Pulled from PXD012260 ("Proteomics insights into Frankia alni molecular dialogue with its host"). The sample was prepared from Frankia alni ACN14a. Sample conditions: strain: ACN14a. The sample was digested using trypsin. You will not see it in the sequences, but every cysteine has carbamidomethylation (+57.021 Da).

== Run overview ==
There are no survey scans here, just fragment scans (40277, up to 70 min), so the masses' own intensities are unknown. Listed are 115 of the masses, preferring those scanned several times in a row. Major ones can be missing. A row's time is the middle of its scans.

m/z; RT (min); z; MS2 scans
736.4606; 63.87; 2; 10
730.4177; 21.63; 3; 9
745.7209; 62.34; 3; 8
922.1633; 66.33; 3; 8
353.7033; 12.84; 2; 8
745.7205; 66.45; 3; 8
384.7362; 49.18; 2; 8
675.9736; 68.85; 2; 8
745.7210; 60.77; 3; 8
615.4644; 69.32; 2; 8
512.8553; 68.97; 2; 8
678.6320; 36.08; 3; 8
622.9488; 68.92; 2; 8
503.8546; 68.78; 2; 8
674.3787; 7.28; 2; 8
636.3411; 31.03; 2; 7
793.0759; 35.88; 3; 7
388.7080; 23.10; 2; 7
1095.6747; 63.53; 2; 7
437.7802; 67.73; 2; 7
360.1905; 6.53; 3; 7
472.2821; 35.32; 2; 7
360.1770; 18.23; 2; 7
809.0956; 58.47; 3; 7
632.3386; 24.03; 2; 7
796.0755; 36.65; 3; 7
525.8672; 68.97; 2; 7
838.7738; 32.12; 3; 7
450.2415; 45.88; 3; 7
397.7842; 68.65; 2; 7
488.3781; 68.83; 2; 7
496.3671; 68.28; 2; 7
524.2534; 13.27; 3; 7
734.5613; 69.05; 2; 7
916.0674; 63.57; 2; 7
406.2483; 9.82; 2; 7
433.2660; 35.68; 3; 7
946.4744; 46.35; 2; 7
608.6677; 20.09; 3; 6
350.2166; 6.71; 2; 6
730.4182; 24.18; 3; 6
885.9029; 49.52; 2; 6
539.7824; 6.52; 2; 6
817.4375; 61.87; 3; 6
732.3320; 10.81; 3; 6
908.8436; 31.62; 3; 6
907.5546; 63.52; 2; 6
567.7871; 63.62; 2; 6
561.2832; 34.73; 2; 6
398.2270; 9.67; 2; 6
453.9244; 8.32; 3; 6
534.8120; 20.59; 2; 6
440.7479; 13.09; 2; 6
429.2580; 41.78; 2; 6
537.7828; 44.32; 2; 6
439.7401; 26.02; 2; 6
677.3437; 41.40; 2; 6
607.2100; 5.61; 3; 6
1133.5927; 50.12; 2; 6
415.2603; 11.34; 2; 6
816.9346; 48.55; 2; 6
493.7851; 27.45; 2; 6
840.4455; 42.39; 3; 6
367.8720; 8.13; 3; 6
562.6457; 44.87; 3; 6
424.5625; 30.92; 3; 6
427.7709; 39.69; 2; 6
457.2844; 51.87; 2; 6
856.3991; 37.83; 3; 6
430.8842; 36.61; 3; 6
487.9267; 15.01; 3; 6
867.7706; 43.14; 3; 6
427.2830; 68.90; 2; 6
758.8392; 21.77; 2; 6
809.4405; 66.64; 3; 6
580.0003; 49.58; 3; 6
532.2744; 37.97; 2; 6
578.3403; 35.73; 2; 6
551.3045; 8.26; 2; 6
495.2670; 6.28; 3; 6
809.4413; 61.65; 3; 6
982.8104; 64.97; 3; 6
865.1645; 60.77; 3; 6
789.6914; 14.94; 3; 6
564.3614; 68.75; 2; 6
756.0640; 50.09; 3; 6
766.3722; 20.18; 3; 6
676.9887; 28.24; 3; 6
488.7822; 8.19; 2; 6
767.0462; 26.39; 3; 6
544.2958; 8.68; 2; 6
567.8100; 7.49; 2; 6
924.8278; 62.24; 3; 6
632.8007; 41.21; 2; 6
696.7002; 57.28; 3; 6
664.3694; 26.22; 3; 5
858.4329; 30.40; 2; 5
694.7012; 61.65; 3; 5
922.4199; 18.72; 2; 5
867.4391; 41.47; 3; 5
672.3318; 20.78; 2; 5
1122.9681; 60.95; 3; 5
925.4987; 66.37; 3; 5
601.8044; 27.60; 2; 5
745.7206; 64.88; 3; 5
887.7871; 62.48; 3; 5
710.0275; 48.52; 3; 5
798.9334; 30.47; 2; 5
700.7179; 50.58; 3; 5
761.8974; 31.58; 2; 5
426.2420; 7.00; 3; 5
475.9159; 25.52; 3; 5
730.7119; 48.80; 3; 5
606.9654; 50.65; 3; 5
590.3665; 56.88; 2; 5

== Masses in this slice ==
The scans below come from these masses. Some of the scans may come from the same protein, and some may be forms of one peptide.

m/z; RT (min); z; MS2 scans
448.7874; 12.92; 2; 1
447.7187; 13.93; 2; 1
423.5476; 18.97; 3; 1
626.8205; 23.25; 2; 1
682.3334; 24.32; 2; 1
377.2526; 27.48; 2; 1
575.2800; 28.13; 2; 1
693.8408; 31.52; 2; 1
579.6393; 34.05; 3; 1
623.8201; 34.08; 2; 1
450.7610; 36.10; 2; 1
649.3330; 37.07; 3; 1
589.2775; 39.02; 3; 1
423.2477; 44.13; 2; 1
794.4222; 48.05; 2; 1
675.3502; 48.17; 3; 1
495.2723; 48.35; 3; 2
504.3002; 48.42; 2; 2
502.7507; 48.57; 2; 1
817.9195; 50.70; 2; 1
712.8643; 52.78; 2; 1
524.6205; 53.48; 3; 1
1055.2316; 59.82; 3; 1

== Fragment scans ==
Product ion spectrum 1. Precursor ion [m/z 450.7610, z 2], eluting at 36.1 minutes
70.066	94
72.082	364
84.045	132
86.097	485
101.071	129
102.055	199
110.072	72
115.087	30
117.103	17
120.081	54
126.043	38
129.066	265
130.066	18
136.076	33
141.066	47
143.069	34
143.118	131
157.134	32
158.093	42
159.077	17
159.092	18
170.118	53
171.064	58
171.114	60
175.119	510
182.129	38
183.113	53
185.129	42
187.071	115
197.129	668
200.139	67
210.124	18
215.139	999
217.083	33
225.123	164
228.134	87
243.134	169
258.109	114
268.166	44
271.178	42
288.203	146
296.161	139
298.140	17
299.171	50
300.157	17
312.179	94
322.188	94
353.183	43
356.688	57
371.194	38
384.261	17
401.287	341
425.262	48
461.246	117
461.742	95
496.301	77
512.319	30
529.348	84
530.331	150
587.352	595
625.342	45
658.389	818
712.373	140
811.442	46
Interpretation: EIAGELIR (prob. 0.99)
Peak identities:
215.14,a2
658.39,y6
587.35,y5
175.12,y1
86.10,immonium L/I
401.29,y3
129.07,internal AG
102.06,a1
243.13,b2
225.12,b2-H2O
530.33,y4
288.20,y2
296.16,b3-H2O
84.05,immonium E-H2O
101.07,internal AG-CO
187.07,internal GE
258.11,internal AGE
353.18,b4-H2O
158.09,y1-NH3
271.18,y2-NH3
185.13,internal IA
371.19,b4
157.13,internal IA-CO
512.32,y4-H2O
159.08,internal GE-CO
384.26,y3-NH3
300.16,internal GEL

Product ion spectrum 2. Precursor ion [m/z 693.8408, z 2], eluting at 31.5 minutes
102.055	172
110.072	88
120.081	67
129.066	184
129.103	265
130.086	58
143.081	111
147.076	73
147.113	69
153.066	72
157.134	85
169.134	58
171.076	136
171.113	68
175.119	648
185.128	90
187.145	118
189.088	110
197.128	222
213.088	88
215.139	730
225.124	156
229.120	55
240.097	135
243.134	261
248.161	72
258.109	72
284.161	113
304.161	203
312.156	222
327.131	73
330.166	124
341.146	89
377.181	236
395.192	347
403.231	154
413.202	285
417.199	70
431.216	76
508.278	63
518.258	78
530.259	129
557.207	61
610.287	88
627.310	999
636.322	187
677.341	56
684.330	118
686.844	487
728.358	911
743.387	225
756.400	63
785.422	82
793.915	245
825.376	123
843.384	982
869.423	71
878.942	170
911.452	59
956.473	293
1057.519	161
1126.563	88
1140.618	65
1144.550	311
Interpretation: ELSTIDTPPEER (prob. 0.99)
Peak identities:
627.31,y5
843.38,y7
728.36,y6
215.14,a2
175.12,y1
1144.55,y10
956.47,y8
413.20,b4-H2O
243.13,b2
312.16,b3-H2O
304.16,y2
102.06,a1
1057.52,y9
225.12,b2-H2O
171.08,internal ST-H2O
530.26,y4
330.17,b3
825.38,y7-H2O
189.09,internal ST
610.29,y5-NH3
431.22,b4
417.20,internal STID
229.12,internal ID

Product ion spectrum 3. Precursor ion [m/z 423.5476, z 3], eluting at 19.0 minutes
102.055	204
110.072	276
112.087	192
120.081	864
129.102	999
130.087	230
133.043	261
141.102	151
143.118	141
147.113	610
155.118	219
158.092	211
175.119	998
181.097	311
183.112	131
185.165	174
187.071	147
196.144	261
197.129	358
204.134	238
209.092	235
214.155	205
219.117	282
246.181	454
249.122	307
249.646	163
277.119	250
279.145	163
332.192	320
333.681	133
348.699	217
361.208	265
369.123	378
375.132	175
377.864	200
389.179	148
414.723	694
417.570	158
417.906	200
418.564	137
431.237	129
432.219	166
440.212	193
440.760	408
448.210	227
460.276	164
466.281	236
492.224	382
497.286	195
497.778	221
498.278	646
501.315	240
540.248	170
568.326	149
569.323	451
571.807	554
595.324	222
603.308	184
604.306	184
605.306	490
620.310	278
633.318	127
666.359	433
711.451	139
Interpretation: M[Oxidation]VGEAVAEYRK (prob. 0.90)
Peak identities:
129.10,y1-H2O
147.11,y1
666.36,y5
219.12,a2
466.28,y3
130.09,y1-NH3
595.32,y4
102.06,immonium E
440.21,b5-CH4SO
112.09,immonium R-NH3
333.68,y5²⁺
183.11,b2-CH4SO

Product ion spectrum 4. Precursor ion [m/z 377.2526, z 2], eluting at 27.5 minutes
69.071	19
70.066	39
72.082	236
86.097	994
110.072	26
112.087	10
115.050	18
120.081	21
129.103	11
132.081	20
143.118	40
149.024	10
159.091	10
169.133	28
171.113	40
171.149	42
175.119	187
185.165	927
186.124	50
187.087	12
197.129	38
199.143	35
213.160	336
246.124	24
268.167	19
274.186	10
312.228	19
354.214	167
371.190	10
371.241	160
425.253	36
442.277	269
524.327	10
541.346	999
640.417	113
Interpretation: IVVAPVR (prob. 0.90); alternatively LVVAPVR (prob. 0.10)
I/L variants: identical fragment masses.
Peak identities (first sequence):
541.35,y5
86.10,immonium L/I
185.17,a2
213.16,b2
442.28,y4
72.08,immonium V
175.12,y1
354.21,y3-NH3
371.24,y3
640.42,y6
171.15,internal VV-CO
143.12,internal VA-CO
171.11,internal VA
70.07,immonium P
197.13,internal PV
425.25,y4-NH3
199.14,internal VV
169.13,internal PV-CO
312.23,b3
268.17,internal VAP
112.09,immonium R-NH3
274.19,y2

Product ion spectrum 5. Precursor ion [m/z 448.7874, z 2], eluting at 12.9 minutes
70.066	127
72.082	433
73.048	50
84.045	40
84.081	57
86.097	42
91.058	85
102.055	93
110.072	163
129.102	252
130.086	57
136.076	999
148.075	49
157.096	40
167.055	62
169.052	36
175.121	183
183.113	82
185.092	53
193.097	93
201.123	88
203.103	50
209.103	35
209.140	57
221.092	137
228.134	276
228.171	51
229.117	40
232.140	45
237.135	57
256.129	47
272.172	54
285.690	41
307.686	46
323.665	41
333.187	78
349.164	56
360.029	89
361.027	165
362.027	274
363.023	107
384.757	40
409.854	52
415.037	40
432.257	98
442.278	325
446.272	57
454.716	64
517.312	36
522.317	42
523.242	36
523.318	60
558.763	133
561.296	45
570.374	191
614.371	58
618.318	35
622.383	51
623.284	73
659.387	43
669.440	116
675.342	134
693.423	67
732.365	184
Interpretation: GAVVKPAVR (prob. 0.99)
Peak identities:
72.08,immonium V
442.28,y4
228.13,b3
570.37,y5
175.12,y1
70.07,immonium P
669.44,y6
84.08,immonium K-NH3
285.69,y5²⁺
384.76,y7²⁺

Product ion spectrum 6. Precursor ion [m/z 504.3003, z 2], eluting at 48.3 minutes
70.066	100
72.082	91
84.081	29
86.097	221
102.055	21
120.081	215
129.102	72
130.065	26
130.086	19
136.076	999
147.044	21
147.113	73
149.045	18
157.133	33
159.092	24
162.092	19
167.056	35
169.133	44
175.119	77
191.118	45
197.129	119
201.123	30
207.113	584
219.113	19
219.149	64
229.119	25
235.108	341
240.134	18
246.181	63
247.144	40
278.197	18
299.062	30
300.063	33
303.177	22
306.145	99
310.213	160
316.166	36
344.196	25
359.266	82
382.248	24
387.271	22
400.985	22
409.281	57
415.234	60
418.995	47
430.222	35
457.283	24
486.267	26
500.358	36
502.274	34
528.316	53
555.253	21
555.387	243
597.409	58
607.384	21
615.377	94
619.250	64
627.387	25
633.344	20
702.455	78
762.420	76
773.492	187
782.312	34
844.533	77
Interpretation: YAAFPVIVK (prob. 0.99)
Peak identities:
136.08,immonium Y
207.11,a2
235.11,b2
555.39,y5
86.10,immonium L/I
120.08,immonium F
773.49,y7
310.21,internal PVI
197.13,internal PV
70.07,immonium P
306.15,b3
72.08,immonium V
359.27,y3
702.46,y6
844.53,y8
762.42,b7
147.11,y1
129.10,y1-H2O
246.18,y2
415.23,internal AFPV
409.28,internal PVIV
191.12,internal AF-CO
169.13,internal PV-CO
316.17,internal AFP
84.08,immonium K-NH3
344.20,internal FPV
457.28,internal FPVI
219.11,internal AF
130.09,y1-NH3
278.20,y5²⁺

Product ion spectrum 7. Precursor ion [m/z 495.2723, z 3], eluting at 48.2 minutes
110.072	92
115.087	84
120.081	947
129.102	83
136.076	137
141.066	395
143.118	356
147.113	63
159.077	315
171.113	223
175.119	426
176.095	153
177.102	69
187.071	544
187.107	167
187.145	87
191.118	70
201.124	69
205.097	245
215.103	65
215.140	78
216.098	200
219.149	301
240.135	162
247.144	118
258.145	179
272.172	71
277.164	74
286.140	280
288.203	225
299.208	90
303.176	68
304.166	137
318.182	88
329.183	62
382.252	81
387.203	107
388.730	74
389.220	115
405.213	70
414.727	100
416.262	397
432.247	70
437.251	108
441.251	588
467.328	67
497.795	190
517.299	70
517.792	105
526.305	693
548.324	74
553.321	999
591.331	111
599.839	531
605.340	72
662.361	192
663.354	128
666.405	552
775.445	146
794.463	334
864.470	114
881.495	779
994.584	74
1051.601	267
Interpretation: ADVFGLSQLHQLR (prob. 0.99)
Peak identities:
553.32,y4
120.08,immonium F
881.50,y7
526.31,y9²⁺
441.25,y7²⁺
666.41,y5
187.07,b2
599.84,y10²⁺
175.12,y1
416.26,y3
143.12,internal GL-CO
794.46,y6
159.08,a2
219.15,internal VF-CO
286.14,b3
1051.60,y9
205.10,internal FG
288.20,y2
171.11,internal GL
216.10,internal SQ
497.80,y8²⁺
258.15,a3
187.11,internal DV-CO
304.17,internal VFG
247.14,internal VF
389.22,y6-NH3²⁺
864.47,y7-NH3
591.33,y10-NH3²⁺
517.79,y9-NH3²⁺
110.07,immonium H
318.18,internal FGL
277.16,y4²⁺
994.58,y8
405.21,internal FGLS
517.30,y9-H2O²⁺
432.25,y7-H2O²⁺
201.12,internal LS
177.10,internal FG-CO
215.10,internal DV
329.18,internal LSQ

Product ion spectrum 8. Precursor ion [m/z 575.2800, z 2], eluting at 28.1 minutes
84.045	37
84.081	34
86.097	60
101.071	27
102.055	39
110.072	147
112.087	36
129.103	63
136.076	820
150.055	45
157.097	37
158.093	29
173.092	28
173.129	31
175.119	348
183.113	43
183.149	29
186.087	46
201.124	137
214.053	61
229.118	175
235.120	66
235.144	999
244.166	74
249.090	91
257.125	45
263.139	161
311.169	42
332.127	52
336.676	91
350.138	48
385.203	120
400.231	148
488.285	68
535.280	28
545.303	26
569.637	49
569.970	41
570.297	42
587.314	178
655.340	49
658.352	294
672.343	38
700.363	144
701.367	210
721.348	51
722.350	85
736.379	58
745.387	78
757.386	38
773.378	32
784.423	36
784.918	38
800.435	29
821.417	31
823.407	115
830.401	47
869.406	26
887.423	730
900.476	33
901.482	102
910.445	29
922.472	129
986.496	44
Interpretation: YVGGDAPSLDR (prob. 0.99)
Peak identities:
235.14,a2
136.08,immonium Y
887.42,y9
175.12,y1
658.35,y6
587.31,y5
229.12,internal LD
263.14,b2
201.12,internal SL
129.10,internal VG-CO
86.10,immonium L/I
830.40,y8
986.50,y10
183.11,internal SL-H2O
157.10,internal VG
112.09,immonium R-NH3
773.38,y7
173.13,internal SL-CO
158.09,y1-NH3
869.41,y9-H2O

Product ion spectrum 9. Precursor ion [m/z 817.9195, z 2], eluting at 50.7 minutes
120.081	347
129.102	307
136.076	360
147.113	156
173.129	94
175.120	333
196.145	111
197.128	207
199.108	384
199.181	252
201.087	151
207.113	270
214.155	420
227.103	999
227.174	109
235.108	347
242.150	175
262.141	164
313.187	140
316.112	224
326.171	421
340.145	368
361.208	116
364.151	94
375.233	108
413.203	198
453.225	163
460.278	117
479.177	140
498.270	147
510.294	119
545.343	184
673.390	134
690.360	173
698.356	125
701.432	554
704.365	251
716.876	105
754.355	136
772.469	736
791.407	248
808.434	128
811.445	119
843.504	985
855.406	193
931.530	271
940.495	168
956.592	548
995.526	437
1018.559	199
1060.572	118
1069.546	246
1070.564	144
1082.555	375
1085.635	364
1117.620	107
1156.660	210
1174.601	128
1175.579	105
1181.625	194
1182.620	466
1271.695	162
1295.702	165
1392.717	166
Interpretation: YAEDAELAAGVAVVTR (prob. 0.99)
Peak identities:
843.50,y9
772.47,y8
701.43,y7
956.59,y10
1085.64,y11
136.08,immonium Y
235.11,b2
175.12,y1
207.11,a2
316.11,internal AED
1156.66,y12
545.34,y5
1271.70,y13
313.19,internal LAAG
479.18,b4
375.23,y3
364.15,b3
Another precursor seems to contribute: ILPEVSPAM[Oxidation]GLYTVK, charge 2, m/z 817.45; its peaks: y1 147.11, b2 227.17, y4 510.29, y9 995.53, y10 1082.56, y11 1181.63

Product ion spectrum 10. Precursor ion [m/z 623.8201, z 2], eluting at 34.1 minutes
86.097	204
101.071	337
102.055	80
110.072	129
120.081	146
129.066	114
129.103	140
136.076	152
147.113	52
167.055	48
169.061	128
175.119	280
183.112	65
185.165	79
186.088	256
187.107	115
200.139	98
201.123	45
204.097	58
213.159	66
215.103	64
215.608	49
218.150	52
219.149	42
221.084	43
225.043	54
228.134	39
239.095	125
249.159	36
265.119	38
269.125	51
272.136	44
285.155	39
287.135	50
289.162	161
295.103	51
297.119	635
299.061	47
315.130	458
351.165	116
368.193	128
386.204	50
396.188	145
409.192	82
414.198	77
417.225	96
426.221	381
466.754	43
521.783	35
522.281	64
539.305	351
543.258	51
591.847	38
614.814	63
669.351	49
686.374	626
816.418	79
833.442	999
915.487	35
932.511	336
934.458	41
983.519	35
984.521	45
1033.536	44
Interpretation: EGQVFFIHNR (prob. 0.99)
Peak identities:
833.44,y6
297.12,b3-H2O
686.37,y5
315.13,b3
426.22,y3
539.31,y4
101.07,immonium Q
932.51,y7
175.12,y1
186.09,internal GQ
86.10,immonium L/I
289.16,y2
120.08,immonium F
396.19,b4-H2O
110.07,immonium H
169.06,b2-H2O
200.14,internal QV-CO
417.23,y6²⁺
409.19,y3-NH3
102.06,a1
816.42,y6-NH3
414.20,b4
522.28,y4-NH3
614.81,p-H2O²⁺
543.26,b5-H2O
386.20,a4
287.14,a3
669.35,y5-NH3
272.14,y2-NH3
466.75,y7²⁺
228.13,internal QV
285.16,internal GQV
915.49,y7-NH3

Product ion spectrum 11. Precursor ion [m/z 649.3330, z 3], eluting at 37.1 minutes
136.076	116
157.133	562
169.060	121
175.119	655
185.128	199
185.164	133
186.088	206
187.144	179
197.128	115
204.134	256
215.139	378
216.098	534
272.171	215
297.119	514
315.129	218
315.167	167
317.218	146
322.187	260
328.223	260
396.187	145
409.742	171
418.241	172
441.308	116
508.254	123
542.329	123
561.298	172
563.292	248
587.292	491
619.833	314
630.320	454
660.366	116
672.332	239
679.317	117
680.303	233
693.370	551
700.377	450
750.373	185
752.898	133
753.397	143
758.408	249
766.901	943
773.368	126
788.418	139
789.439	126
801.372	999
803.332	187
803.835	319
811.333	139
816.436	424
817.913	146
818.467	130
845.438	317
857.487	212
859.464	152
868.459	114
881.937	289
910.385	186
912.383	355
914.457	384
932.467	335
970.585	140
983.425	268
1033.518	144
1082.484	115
Compared with scan 10, this peptide measures about 699.35 Da heavier. The peaks in common include that scan's b3 and y1. Shifted by that mass, divided by the ion's charge: scan 10's y6²⁺ to 766.90 (y12²⁺ here), y7²⁺ to 816.44 (y13²⁺ here).
Interpretation: EGQVFFIHNRVESIDR (prob. 0.90)
Peak identities:
766.90,y12²⁺
175.12,y1
693.37,y11²⁺
297.12,b3-H2O
816.44,y13²⁺
619.83,y10²⁺
563.29,y9²⁺
315.13,b3
396.19,b4-H2O
169.06,b2-H2O
Another precursor seems to contribute: ERIDSAELTSGDEVQIGK, charge 3, m/z 649.66; its peaks: y2 204.13, y3 317.22, b6 672.33, y7 788.42, b7 801.37, y8 845.44, b8 914.46, y9 932.47, y10 1033.52

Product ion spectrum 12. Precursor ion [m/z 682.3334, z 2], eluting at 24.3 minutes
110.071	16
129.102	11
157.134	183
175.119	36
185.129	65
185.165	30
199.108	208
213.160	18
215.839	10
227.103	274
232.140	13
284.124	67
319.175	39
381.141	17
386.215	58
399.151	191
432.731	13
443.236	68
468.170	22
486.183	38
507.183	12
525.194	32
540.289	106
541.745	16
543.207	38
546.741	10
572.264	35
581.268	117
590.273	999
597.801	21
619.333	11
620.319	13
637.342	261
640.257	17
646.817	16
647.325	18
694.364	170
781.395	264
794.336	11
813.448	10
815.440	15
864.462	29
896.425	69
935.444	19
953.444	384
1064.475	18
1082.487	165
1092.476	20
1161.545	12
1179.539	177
Interpretation: ALPEGDSGPPGPGGR (prob. 0.99)
Peak identities:
590.27,y13²⁺
953.44,y11
227.10,internal PE
781.40,y9
637.34,y7
199.11,internal PE-CO
399.15,internal PEGD
157.13,a2
1179.54,y13
694.36,y8
1082.49,y12
581.27,y13-H2O²⁺
540.29,y6
896.43,y10
443.24,y5
284.12,internal PEG
185.13,b2
386.22,y4
319.18,y7²⁺
543.21,internal PEGDSG
486.18,internal PEGDS
175.12,y1
1064.48,y12-H2O
541.75,y12²⁺
646.82,y14²⁺
232.14,y2
620.32,y7-NH3

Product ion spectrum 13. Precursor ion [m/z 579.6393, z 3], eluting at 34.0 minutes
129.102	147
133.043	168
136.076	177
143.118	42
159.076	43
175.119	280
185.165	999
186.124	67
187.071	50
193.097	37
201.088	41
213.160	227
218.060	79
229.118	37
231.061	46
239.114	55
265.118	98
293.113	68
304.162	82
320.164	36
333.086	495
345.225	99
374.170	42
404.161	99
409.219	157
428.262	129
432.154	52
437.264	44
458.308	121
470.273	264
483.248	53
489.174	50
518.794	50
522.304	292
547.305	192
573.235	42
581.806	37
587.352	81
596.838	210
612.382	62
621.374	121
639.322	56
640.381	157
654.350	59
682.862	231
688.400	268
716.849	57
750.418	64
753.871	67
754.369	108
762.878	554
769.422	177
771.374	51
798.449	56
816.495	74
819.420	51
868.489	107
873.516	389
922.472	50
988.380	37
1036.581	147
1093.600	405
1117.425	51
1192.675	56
Interpretation: VICGDVGYGKTEIAVR (prob. 0.99)
Peak identities:
185.17,a2
762.88,y14²⁺
333.09,internal CGD
1093.60,y10
873.52,y8
175.12,y1
688.40,y6
682.86,y13²⁺
213.16,b2
596.84,y11²⁺
547.31,y10²⁺
136.08,immonium Y
133.04,immonium C(cam)
1036.58,y9
458.31,y4
754.37,y14-NH3²⁺
345.23,y3
587.35,y5
218.06,internal CG
816.50,y7
753.87,y14-H2O²⁺
186.12,internal GK
654.35,y12²⁺
1192.68,y11
432.15,internal CGDV
819.42,y15²⁺
518.79,y9²⁺
437.26,y8²⁺
Another precursor seems to contribute: THGYNQDGDEVISFR, charge 3, m/z 579.93; its peaks: b2 239.11, y3 409.22, y4 522.30, y5 621.37, y6 750.42, b9 988.38, b10 1117.43

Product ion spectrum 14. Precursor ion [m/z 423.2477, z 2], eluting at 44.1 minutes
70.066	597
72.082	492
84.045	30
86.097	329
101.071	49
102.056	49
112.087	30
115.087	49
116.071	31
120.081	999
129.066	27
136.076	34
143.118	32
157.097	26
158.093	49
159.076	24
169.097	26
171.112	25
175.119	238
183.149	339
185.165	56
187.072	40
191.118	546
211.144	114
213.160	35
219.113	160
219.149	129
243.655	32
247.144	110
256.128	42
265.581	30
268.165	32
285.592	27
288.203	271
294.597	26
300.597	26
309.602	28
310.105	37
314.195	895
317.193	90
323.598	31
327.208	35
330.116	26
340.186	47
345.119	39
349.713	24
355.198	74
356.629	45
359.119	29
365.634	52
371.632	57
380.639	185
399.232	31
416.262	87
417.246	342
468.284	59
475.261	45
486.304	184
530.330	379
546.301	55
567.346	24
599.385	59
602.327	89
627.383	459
Interpretation: FAPLELR (prob. 0.99)
Peak identities:
120.08,immonium F
314.20,y5²⁺
70.07,immonium P
191.12,a2
627.38,y5
530.33,y4
417.25,y3
183.15,internal PL-CO
86.10,immonium L/I
288.20,y2
175.12,y1
219.11,b2
211.14,internal PL
158.09,y1-NH3
102.06,immonium E
340.19,internal PLE
399.23,y3-H2O
84.05,immonium E-H2O
112.09,immonium R-NH3
169.10,internal AP
349.71,y6²⁺

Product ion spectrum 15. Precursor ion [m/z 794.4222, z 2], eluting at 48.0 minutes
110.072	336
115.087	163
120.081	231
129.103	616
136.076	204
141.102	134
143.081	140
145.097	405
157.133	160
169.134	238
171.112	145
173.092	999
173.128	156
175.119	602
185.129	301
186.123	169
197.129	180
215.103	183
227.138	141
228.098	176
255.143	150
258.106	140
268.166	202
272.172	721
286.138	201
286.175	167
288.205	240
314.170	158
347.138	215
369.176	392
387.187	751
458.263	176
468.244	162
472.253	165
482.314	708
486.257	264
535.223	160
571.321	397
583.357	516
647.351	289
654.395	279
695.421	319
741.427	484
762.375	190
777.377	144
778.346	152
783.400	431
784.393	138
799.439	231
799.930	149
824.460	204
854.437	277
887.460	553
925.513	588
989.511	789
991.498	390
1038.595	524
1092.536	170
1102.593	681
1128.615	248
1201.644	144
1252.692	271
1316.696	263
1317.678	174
Interpretation: TAVDVLTM[Oxidation]SATPIPR (prob. 0.99)
Peak identities:
173.09,b2
989.51,y9
387.19,b4
272.17,y2
482.31,y4
1102.59,y10
175.12,y1
925.51,y9-CH4SO
1038.60,y10-CH4SO
583.36,y5
741.43,y7
145.10,a2
369.18,b4-H2O
654.40,y6
1252.69,y12-CH4SO
486.26,b5
824.46,y8-CH4SO
286.14,internal AVD
215.10,internal VD
458.26,a5
468.24,b5-H2O
314.17,internal VDV
255.14,y2-NH3
171.11,internal AV

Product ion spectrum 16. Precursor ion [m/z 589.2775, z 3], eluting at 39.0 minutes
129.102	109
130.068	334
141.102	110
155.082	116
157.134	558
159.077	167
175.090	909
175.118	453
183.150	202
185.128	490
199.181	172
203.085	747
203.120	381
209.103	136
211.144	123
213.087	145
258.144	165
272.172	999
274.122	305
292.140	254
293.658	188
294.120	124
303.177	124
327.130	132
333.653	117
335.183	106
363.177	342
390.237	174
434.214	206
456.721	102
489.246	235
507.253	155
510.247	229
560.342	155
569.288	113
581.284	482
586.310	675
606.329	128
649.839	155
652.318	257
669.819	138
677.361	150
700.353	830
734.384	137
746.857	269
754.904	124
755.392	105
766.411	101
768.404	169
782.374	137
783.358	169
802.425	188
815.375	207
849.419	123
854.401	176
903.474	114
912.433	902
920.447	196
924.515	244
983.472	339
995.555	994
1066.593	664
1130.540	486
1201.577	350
Interpretation: MAAPGHAFAPDNPWQR (prob. 0.99)
Peak identities:
175.09,a2
912.43,y7
700.35,y5
203.09,b2
586.31,y4
1130.54,y9
581.28,internal PGHAFA
175.12,y1
1201.58,y10
363.18,internal APGH
983.47,y8
274.12,b3
746.86,y13²⁺
292.14,internal PGH
510.25,internal PGHAF
815.38,y6
293.66,y4²⁺
854.40,b9
783.36,b8
213.09,internal PD
669.82,y11²⁺
782.37,y14²⁺
209.10,internal HA
327.13,internal PDN
303.18,y2
155.08,internal PG
569.29,y4-NH3
456.72,y7²⁺

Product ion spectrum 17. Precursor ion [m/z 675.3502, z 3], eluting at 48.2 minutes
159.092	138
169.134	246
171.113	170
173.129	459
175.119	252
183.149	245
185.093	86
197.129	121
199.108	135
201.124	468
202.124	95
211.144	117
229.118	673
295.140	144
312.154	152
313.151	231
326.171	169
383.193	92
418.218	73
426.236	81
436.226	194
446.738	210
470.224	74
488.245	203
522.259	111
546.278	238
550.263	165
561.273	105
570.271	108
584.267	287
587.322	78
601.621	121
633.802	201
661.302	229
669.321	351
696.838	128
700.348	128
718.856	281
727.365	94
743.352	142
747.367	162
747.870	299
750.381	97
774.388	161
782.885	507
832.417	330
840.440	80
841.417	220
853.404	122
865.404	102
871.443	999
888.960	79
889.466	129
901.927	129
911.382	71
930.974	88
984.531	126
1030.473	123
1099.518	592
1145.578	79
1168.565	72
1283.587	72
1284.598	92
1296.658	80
Interpretation: VELPVDASLPHDYVPSER isolated at M+1 (prob. 0.90)
Peak identities:
229.12,b2
1099.52,y9
201.12,a2
718.86,b13²⁺
175.12,y1
841.42,y15²⁺
488.25,y4
550.26,y9²⁺
312.15,internal PVD
743.35,y13²⁺
865.40,y7
750.38,y6
383.19,internal PVDA
470.22,internal PVDAS

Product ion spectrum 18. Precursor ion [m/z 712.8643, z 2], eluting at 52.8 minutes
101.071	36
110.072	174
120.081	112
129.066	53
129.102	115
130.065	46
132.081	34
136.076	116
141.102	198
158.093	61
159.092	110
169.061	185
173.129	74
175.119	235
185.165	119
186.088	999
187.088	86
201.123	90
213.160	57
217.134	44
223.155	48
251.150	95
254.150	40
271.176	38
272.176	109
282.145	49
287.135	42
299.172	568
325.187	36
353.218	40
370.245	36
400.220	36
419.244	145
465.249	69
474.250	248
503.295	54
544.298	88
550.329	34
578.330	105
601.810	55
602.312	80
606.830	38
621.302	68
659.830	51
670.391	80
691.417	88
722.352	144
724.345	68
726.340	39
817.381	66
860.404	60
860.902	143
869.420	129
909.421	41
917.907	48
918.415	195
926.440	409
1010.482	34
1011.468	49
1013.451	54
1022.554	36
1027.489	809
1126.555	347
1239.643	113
Interpretation: GQLVTGFTSDMLR (prob. 0.99)
Peak identities:
186.09,b2
1027.49,y9
299.17,b3
926.44,y8
1126.56,y10
175.12,y1
169.06,b2-NH3
419.24,y3
722.35,y6
869.42,y7
185.17,internal LV-CO
1239.64,y11
120.08,immonium F
201.12,internal VT
173.13,internal VT-CO
621.30,y5
158.09,a2
213.16,internal LV
282.15,b3-NH3
909.42,y8-NH3
271.18,a3
101.07,immonium Q

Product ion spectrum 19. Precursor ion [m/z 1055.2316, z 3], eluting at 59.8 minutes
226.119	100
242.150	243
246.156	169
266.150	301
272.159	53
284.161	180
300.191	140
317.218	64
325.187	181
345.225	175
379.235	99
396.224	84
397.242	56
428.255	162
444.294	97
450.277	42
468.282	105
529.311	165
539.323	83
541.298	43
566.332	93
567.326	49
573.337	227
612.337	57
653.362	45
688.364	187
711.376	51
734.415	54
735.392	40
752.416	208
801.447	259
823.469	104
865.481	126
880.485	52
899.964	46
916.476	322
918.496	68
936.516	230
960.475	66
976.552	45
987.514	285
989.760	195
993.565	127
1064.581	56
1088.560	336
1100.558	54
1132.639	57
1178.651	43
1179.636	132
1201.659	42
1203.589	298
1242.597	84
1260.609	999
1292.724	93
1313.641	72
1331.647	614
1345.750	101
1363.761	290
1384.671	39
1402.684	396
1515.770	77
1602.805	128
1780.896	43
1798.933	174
Interpretation: SVLQPQVAGLGELAPVSLAAGDTADLDEVVAR isolated at M+2 (prob. 0.99)
Peak identities:
1260.61,y12
1331.65,y13
1402.68,y14
1088.56,y10
916.48,y8
266.15,internal PVS-H2O
1203.59,y11
1363.76,b14
987.51,y9
801.45,y7
242.15,internal LQ
573.34,y5
688.36,y6
325.19,internal PQV
284.16,internal PVS
345.23,y3
1798.93,y18
246.16,y2
428.26,b4
300.19,b3
1179.64,b12
1602.81,y16
993.57,b10
468.28,internal PVSLA
823.47,b8
1345.75,b14-H2O
226.12,internal QP
444.29,y4
566.33,internal PQVAGL
1292.72,b13
396.22,internal PQVA
1242.60,y12-H2O
539.32,internal PVSLAA
1515.77,y15
1313.64,y13-H2O
397.24,internal PVSL
734.42,b7-H2O
272.16,internal SLA
880.49,b9
899.96,y18²⁺
653.36,b6
976.55,b10-NH3
1780.90,y18-H2O
1384.67,y14-H2O

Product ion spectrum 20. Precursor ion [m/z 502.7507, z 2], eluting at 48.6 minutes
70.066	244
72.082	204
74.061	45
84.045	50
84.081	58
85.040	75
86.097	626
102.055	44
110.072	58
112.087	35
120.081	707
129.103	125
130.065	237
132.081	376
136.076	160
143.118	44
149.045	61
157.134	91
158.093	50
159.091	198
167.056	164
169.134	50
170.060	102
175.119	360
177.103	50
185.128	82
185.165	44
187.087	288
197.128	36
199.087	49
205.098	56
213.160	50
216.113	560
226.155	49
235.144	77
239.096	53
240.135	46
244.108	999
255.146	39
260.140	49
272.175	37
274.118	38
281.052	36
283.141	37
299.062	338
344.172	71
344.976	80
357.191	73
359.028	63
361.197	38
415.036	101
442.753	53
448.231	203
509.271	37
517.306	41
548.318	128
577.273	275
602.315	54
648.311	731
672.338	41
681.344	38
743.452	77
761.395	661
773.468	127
Interpretation: GWLAESWR (prob. 0.99)
Peak identities:
244.11,b2
648.31,y5
761.40,y6
86.10,immonium L/I
216.11,a2
175.12,y1
577.27,y4
448.23,y3
159.09,immonium W
157.13,internal LA-CO
185.13,internal LA
357.19,b3
344.17,y2-NH3
158.09,y1-NH3
84.05,immonium E-H2O
102.06,immonium E
274.12,internal SW
361.20,y2
112.09,immonium R-NH3

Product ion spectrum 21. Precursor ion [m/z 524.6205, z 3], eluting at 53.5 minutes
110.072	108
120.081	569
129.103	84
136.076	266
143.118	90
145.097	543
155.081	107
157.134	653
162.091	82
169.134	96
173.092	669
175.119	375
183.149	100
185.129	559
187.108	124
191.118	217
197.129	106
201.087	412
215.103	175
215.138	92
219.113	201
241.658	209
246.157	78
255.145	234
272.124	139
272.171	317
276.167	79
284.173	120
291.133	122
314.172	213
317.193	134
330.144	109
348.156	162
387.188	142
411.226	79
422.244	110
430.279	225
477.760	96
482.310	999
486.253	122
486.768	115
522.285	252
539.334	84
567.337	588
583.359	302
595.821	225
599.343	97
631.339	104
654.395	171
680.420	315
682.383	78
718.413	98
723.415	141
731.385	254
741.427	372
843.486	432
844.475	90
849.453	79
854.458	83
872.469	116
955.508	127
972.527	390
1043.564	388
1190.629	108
Against scan 15, this peptide measures about 15.99 Da lighter. The peaks in common include scan 15's b4, b5, y1, y2, y4, y5, y6 and y7.
Interpretation: TAVDVLTMSATPIPR (prob. 0.99)
Peak identities:
482.31,y4
173.09,b2
145.10,a2
175.12,y1
741.43,y7
272.17,y2
583.36,y5
255.15,y2-NH3
314.17,internal VDV
241.66,y4²⁺
654.40,y6
387.19,b4
723.42,y7-H2O
955.51,y9-H2O
486.25,b5
872.47,y8
155.08,b2-H2O
599.34,b6
854.46,y8-H2O
682.38,b7-H2O

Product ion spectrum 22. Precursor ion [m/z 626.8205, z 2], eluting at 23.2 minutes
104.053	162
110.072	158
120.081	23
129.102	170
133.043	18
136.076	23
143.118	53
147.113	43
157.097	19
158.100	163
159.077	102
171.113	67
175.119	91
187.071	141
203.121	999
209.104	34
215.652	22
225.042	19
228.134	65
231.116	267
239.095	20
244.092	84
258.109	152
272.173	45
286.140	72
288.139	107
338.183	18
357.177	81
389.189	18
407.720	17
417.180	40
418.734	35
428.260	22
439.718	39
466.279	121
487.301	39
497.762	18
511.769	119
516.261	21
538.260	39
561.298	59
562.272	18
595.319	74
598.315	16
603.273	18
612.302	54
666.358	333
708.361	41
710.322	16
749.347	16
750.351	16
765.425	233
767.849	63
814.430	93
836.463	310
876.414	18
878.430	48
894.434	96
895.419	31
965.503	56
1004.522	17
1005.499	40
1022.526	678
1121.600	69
Compared with scan 3, this peptide measures about 15.99 Da lighter. The peaks in common include scan 3's y1, y3, y4 and y5.
Interpretation: MVGEAVAEYRK (prob. 0.99)
Peak identities:
203.12,a2
1022.53,y9
666.36,y5
836.46,y7
231.12,b2
765.43,y6
129.10,y1-H2O
104.05,immonium M
258.11,internal GEA
187.07,internal GE
466.28,y3
511.77,y9²⁺
288.14,b3
159.08,internal GE-CO
357.18,internal VGEA
595.32,y4
286.14,internal VGE
1121.60,y10
171.11,internal AV
561.30,y10²⁺
965.50,y8
143.12,internal AV-CO
147.11,y1
417.18,b4
1005.50,y9-NH3
418.73,y7²⁺
136.08,immonium Y
157.10,internal VG
1004.52,y9-H2O

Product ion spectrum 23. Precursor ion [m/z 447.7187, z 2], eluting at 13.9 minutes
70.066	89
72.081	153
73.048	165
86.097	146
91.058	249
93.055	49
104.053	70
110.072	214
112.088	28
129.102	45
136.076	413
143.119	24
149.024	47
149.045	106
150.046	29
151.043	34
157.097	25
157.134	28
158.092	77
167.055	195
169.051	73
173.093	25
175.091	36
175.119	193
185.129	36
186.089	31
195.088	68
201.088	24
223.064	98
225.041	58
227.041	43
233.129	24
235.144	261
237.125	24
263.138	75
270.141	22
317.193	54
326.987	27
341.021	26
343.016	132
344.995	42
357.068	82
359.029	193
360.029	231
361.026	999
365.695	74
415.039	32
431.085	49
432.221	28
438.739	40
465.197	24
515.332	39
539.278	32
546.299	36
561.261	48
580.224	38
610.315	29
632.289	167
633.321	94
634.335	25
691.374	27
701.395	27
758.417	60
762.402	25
Interpretation: VYAEDAAR (prob. 0.99)
Peak identities:
136.08,immonium Y
235.14,a2
175.12,y1
72.08,immonium V
158.09,y1-NH3
263.14,b2
317.19,y3
561.26,y5
112.09,immonium R-NH3
432.22,y4

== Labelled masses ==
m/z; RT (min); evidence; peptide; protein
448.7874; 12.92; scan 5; GAVVKPAVR; mfd
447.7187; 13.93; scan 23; VYAEDAAR; a variant or close relative of mfd
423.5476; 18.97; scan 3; M[Oxidation]VGEAVAEYRK; mfd
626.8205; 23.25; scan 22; MVGEAVAEYRK; mfd
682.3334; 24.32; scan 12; ALPEGDSGPPGPGGR; mfd
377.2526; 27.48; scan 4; IVVAPVR; mfd
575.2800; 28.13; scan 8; YVGGDAPSLDR; mfd
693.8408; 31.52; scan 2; ELSTIDTPPEER; mfd
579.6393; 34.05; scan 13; VICGDVGYGKTEIAVR; mfd
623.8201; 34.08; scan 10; EGQVFFIHNR; mfd
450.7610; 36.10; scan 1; EIAGELIR; mfd
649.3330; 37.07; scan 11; EGQVFFIHNRVESIDR; mfd
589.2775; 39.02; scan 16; MAAPGHAFAPDNPWQR; mfd
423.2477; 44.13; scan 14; FAPLELR; mfd
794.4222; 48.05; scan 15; TAVDVLTM[Oxidation]SATPIPR; mfd
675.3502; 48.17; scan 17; VELPVDASLPHDYVPSER isolated at M+1; mfd
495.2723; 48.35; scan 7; ADVFGLSQLHQLR; mfd
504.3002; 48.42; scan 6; YAAFPVIVK; mfd
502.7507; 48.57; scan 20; GWLAESWR; mfd
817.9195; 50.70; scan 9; YAEDAELAAGVAVVTR; mfd
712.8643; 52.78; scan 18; GQLVTGFTSDMLR; mfd
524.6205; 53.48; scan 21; TAVDVLTMSATPIPR; mfd
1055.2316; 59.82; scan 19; SVLQPQVAGLGELAPVSLAAGDTADLDEVVAR isolated at M+2; mfd

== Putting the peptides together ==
- Scans 1, 2, 3, 4, 5, 6, 7, 8, 9, 10, 11, 12, 13, 14, 15, 16, 17, 18, 19, 20, 21, 22 and 23: 21 peptides of Transcription-repair-coupling factor (mfd, Q0RCG4) or of its close relatives.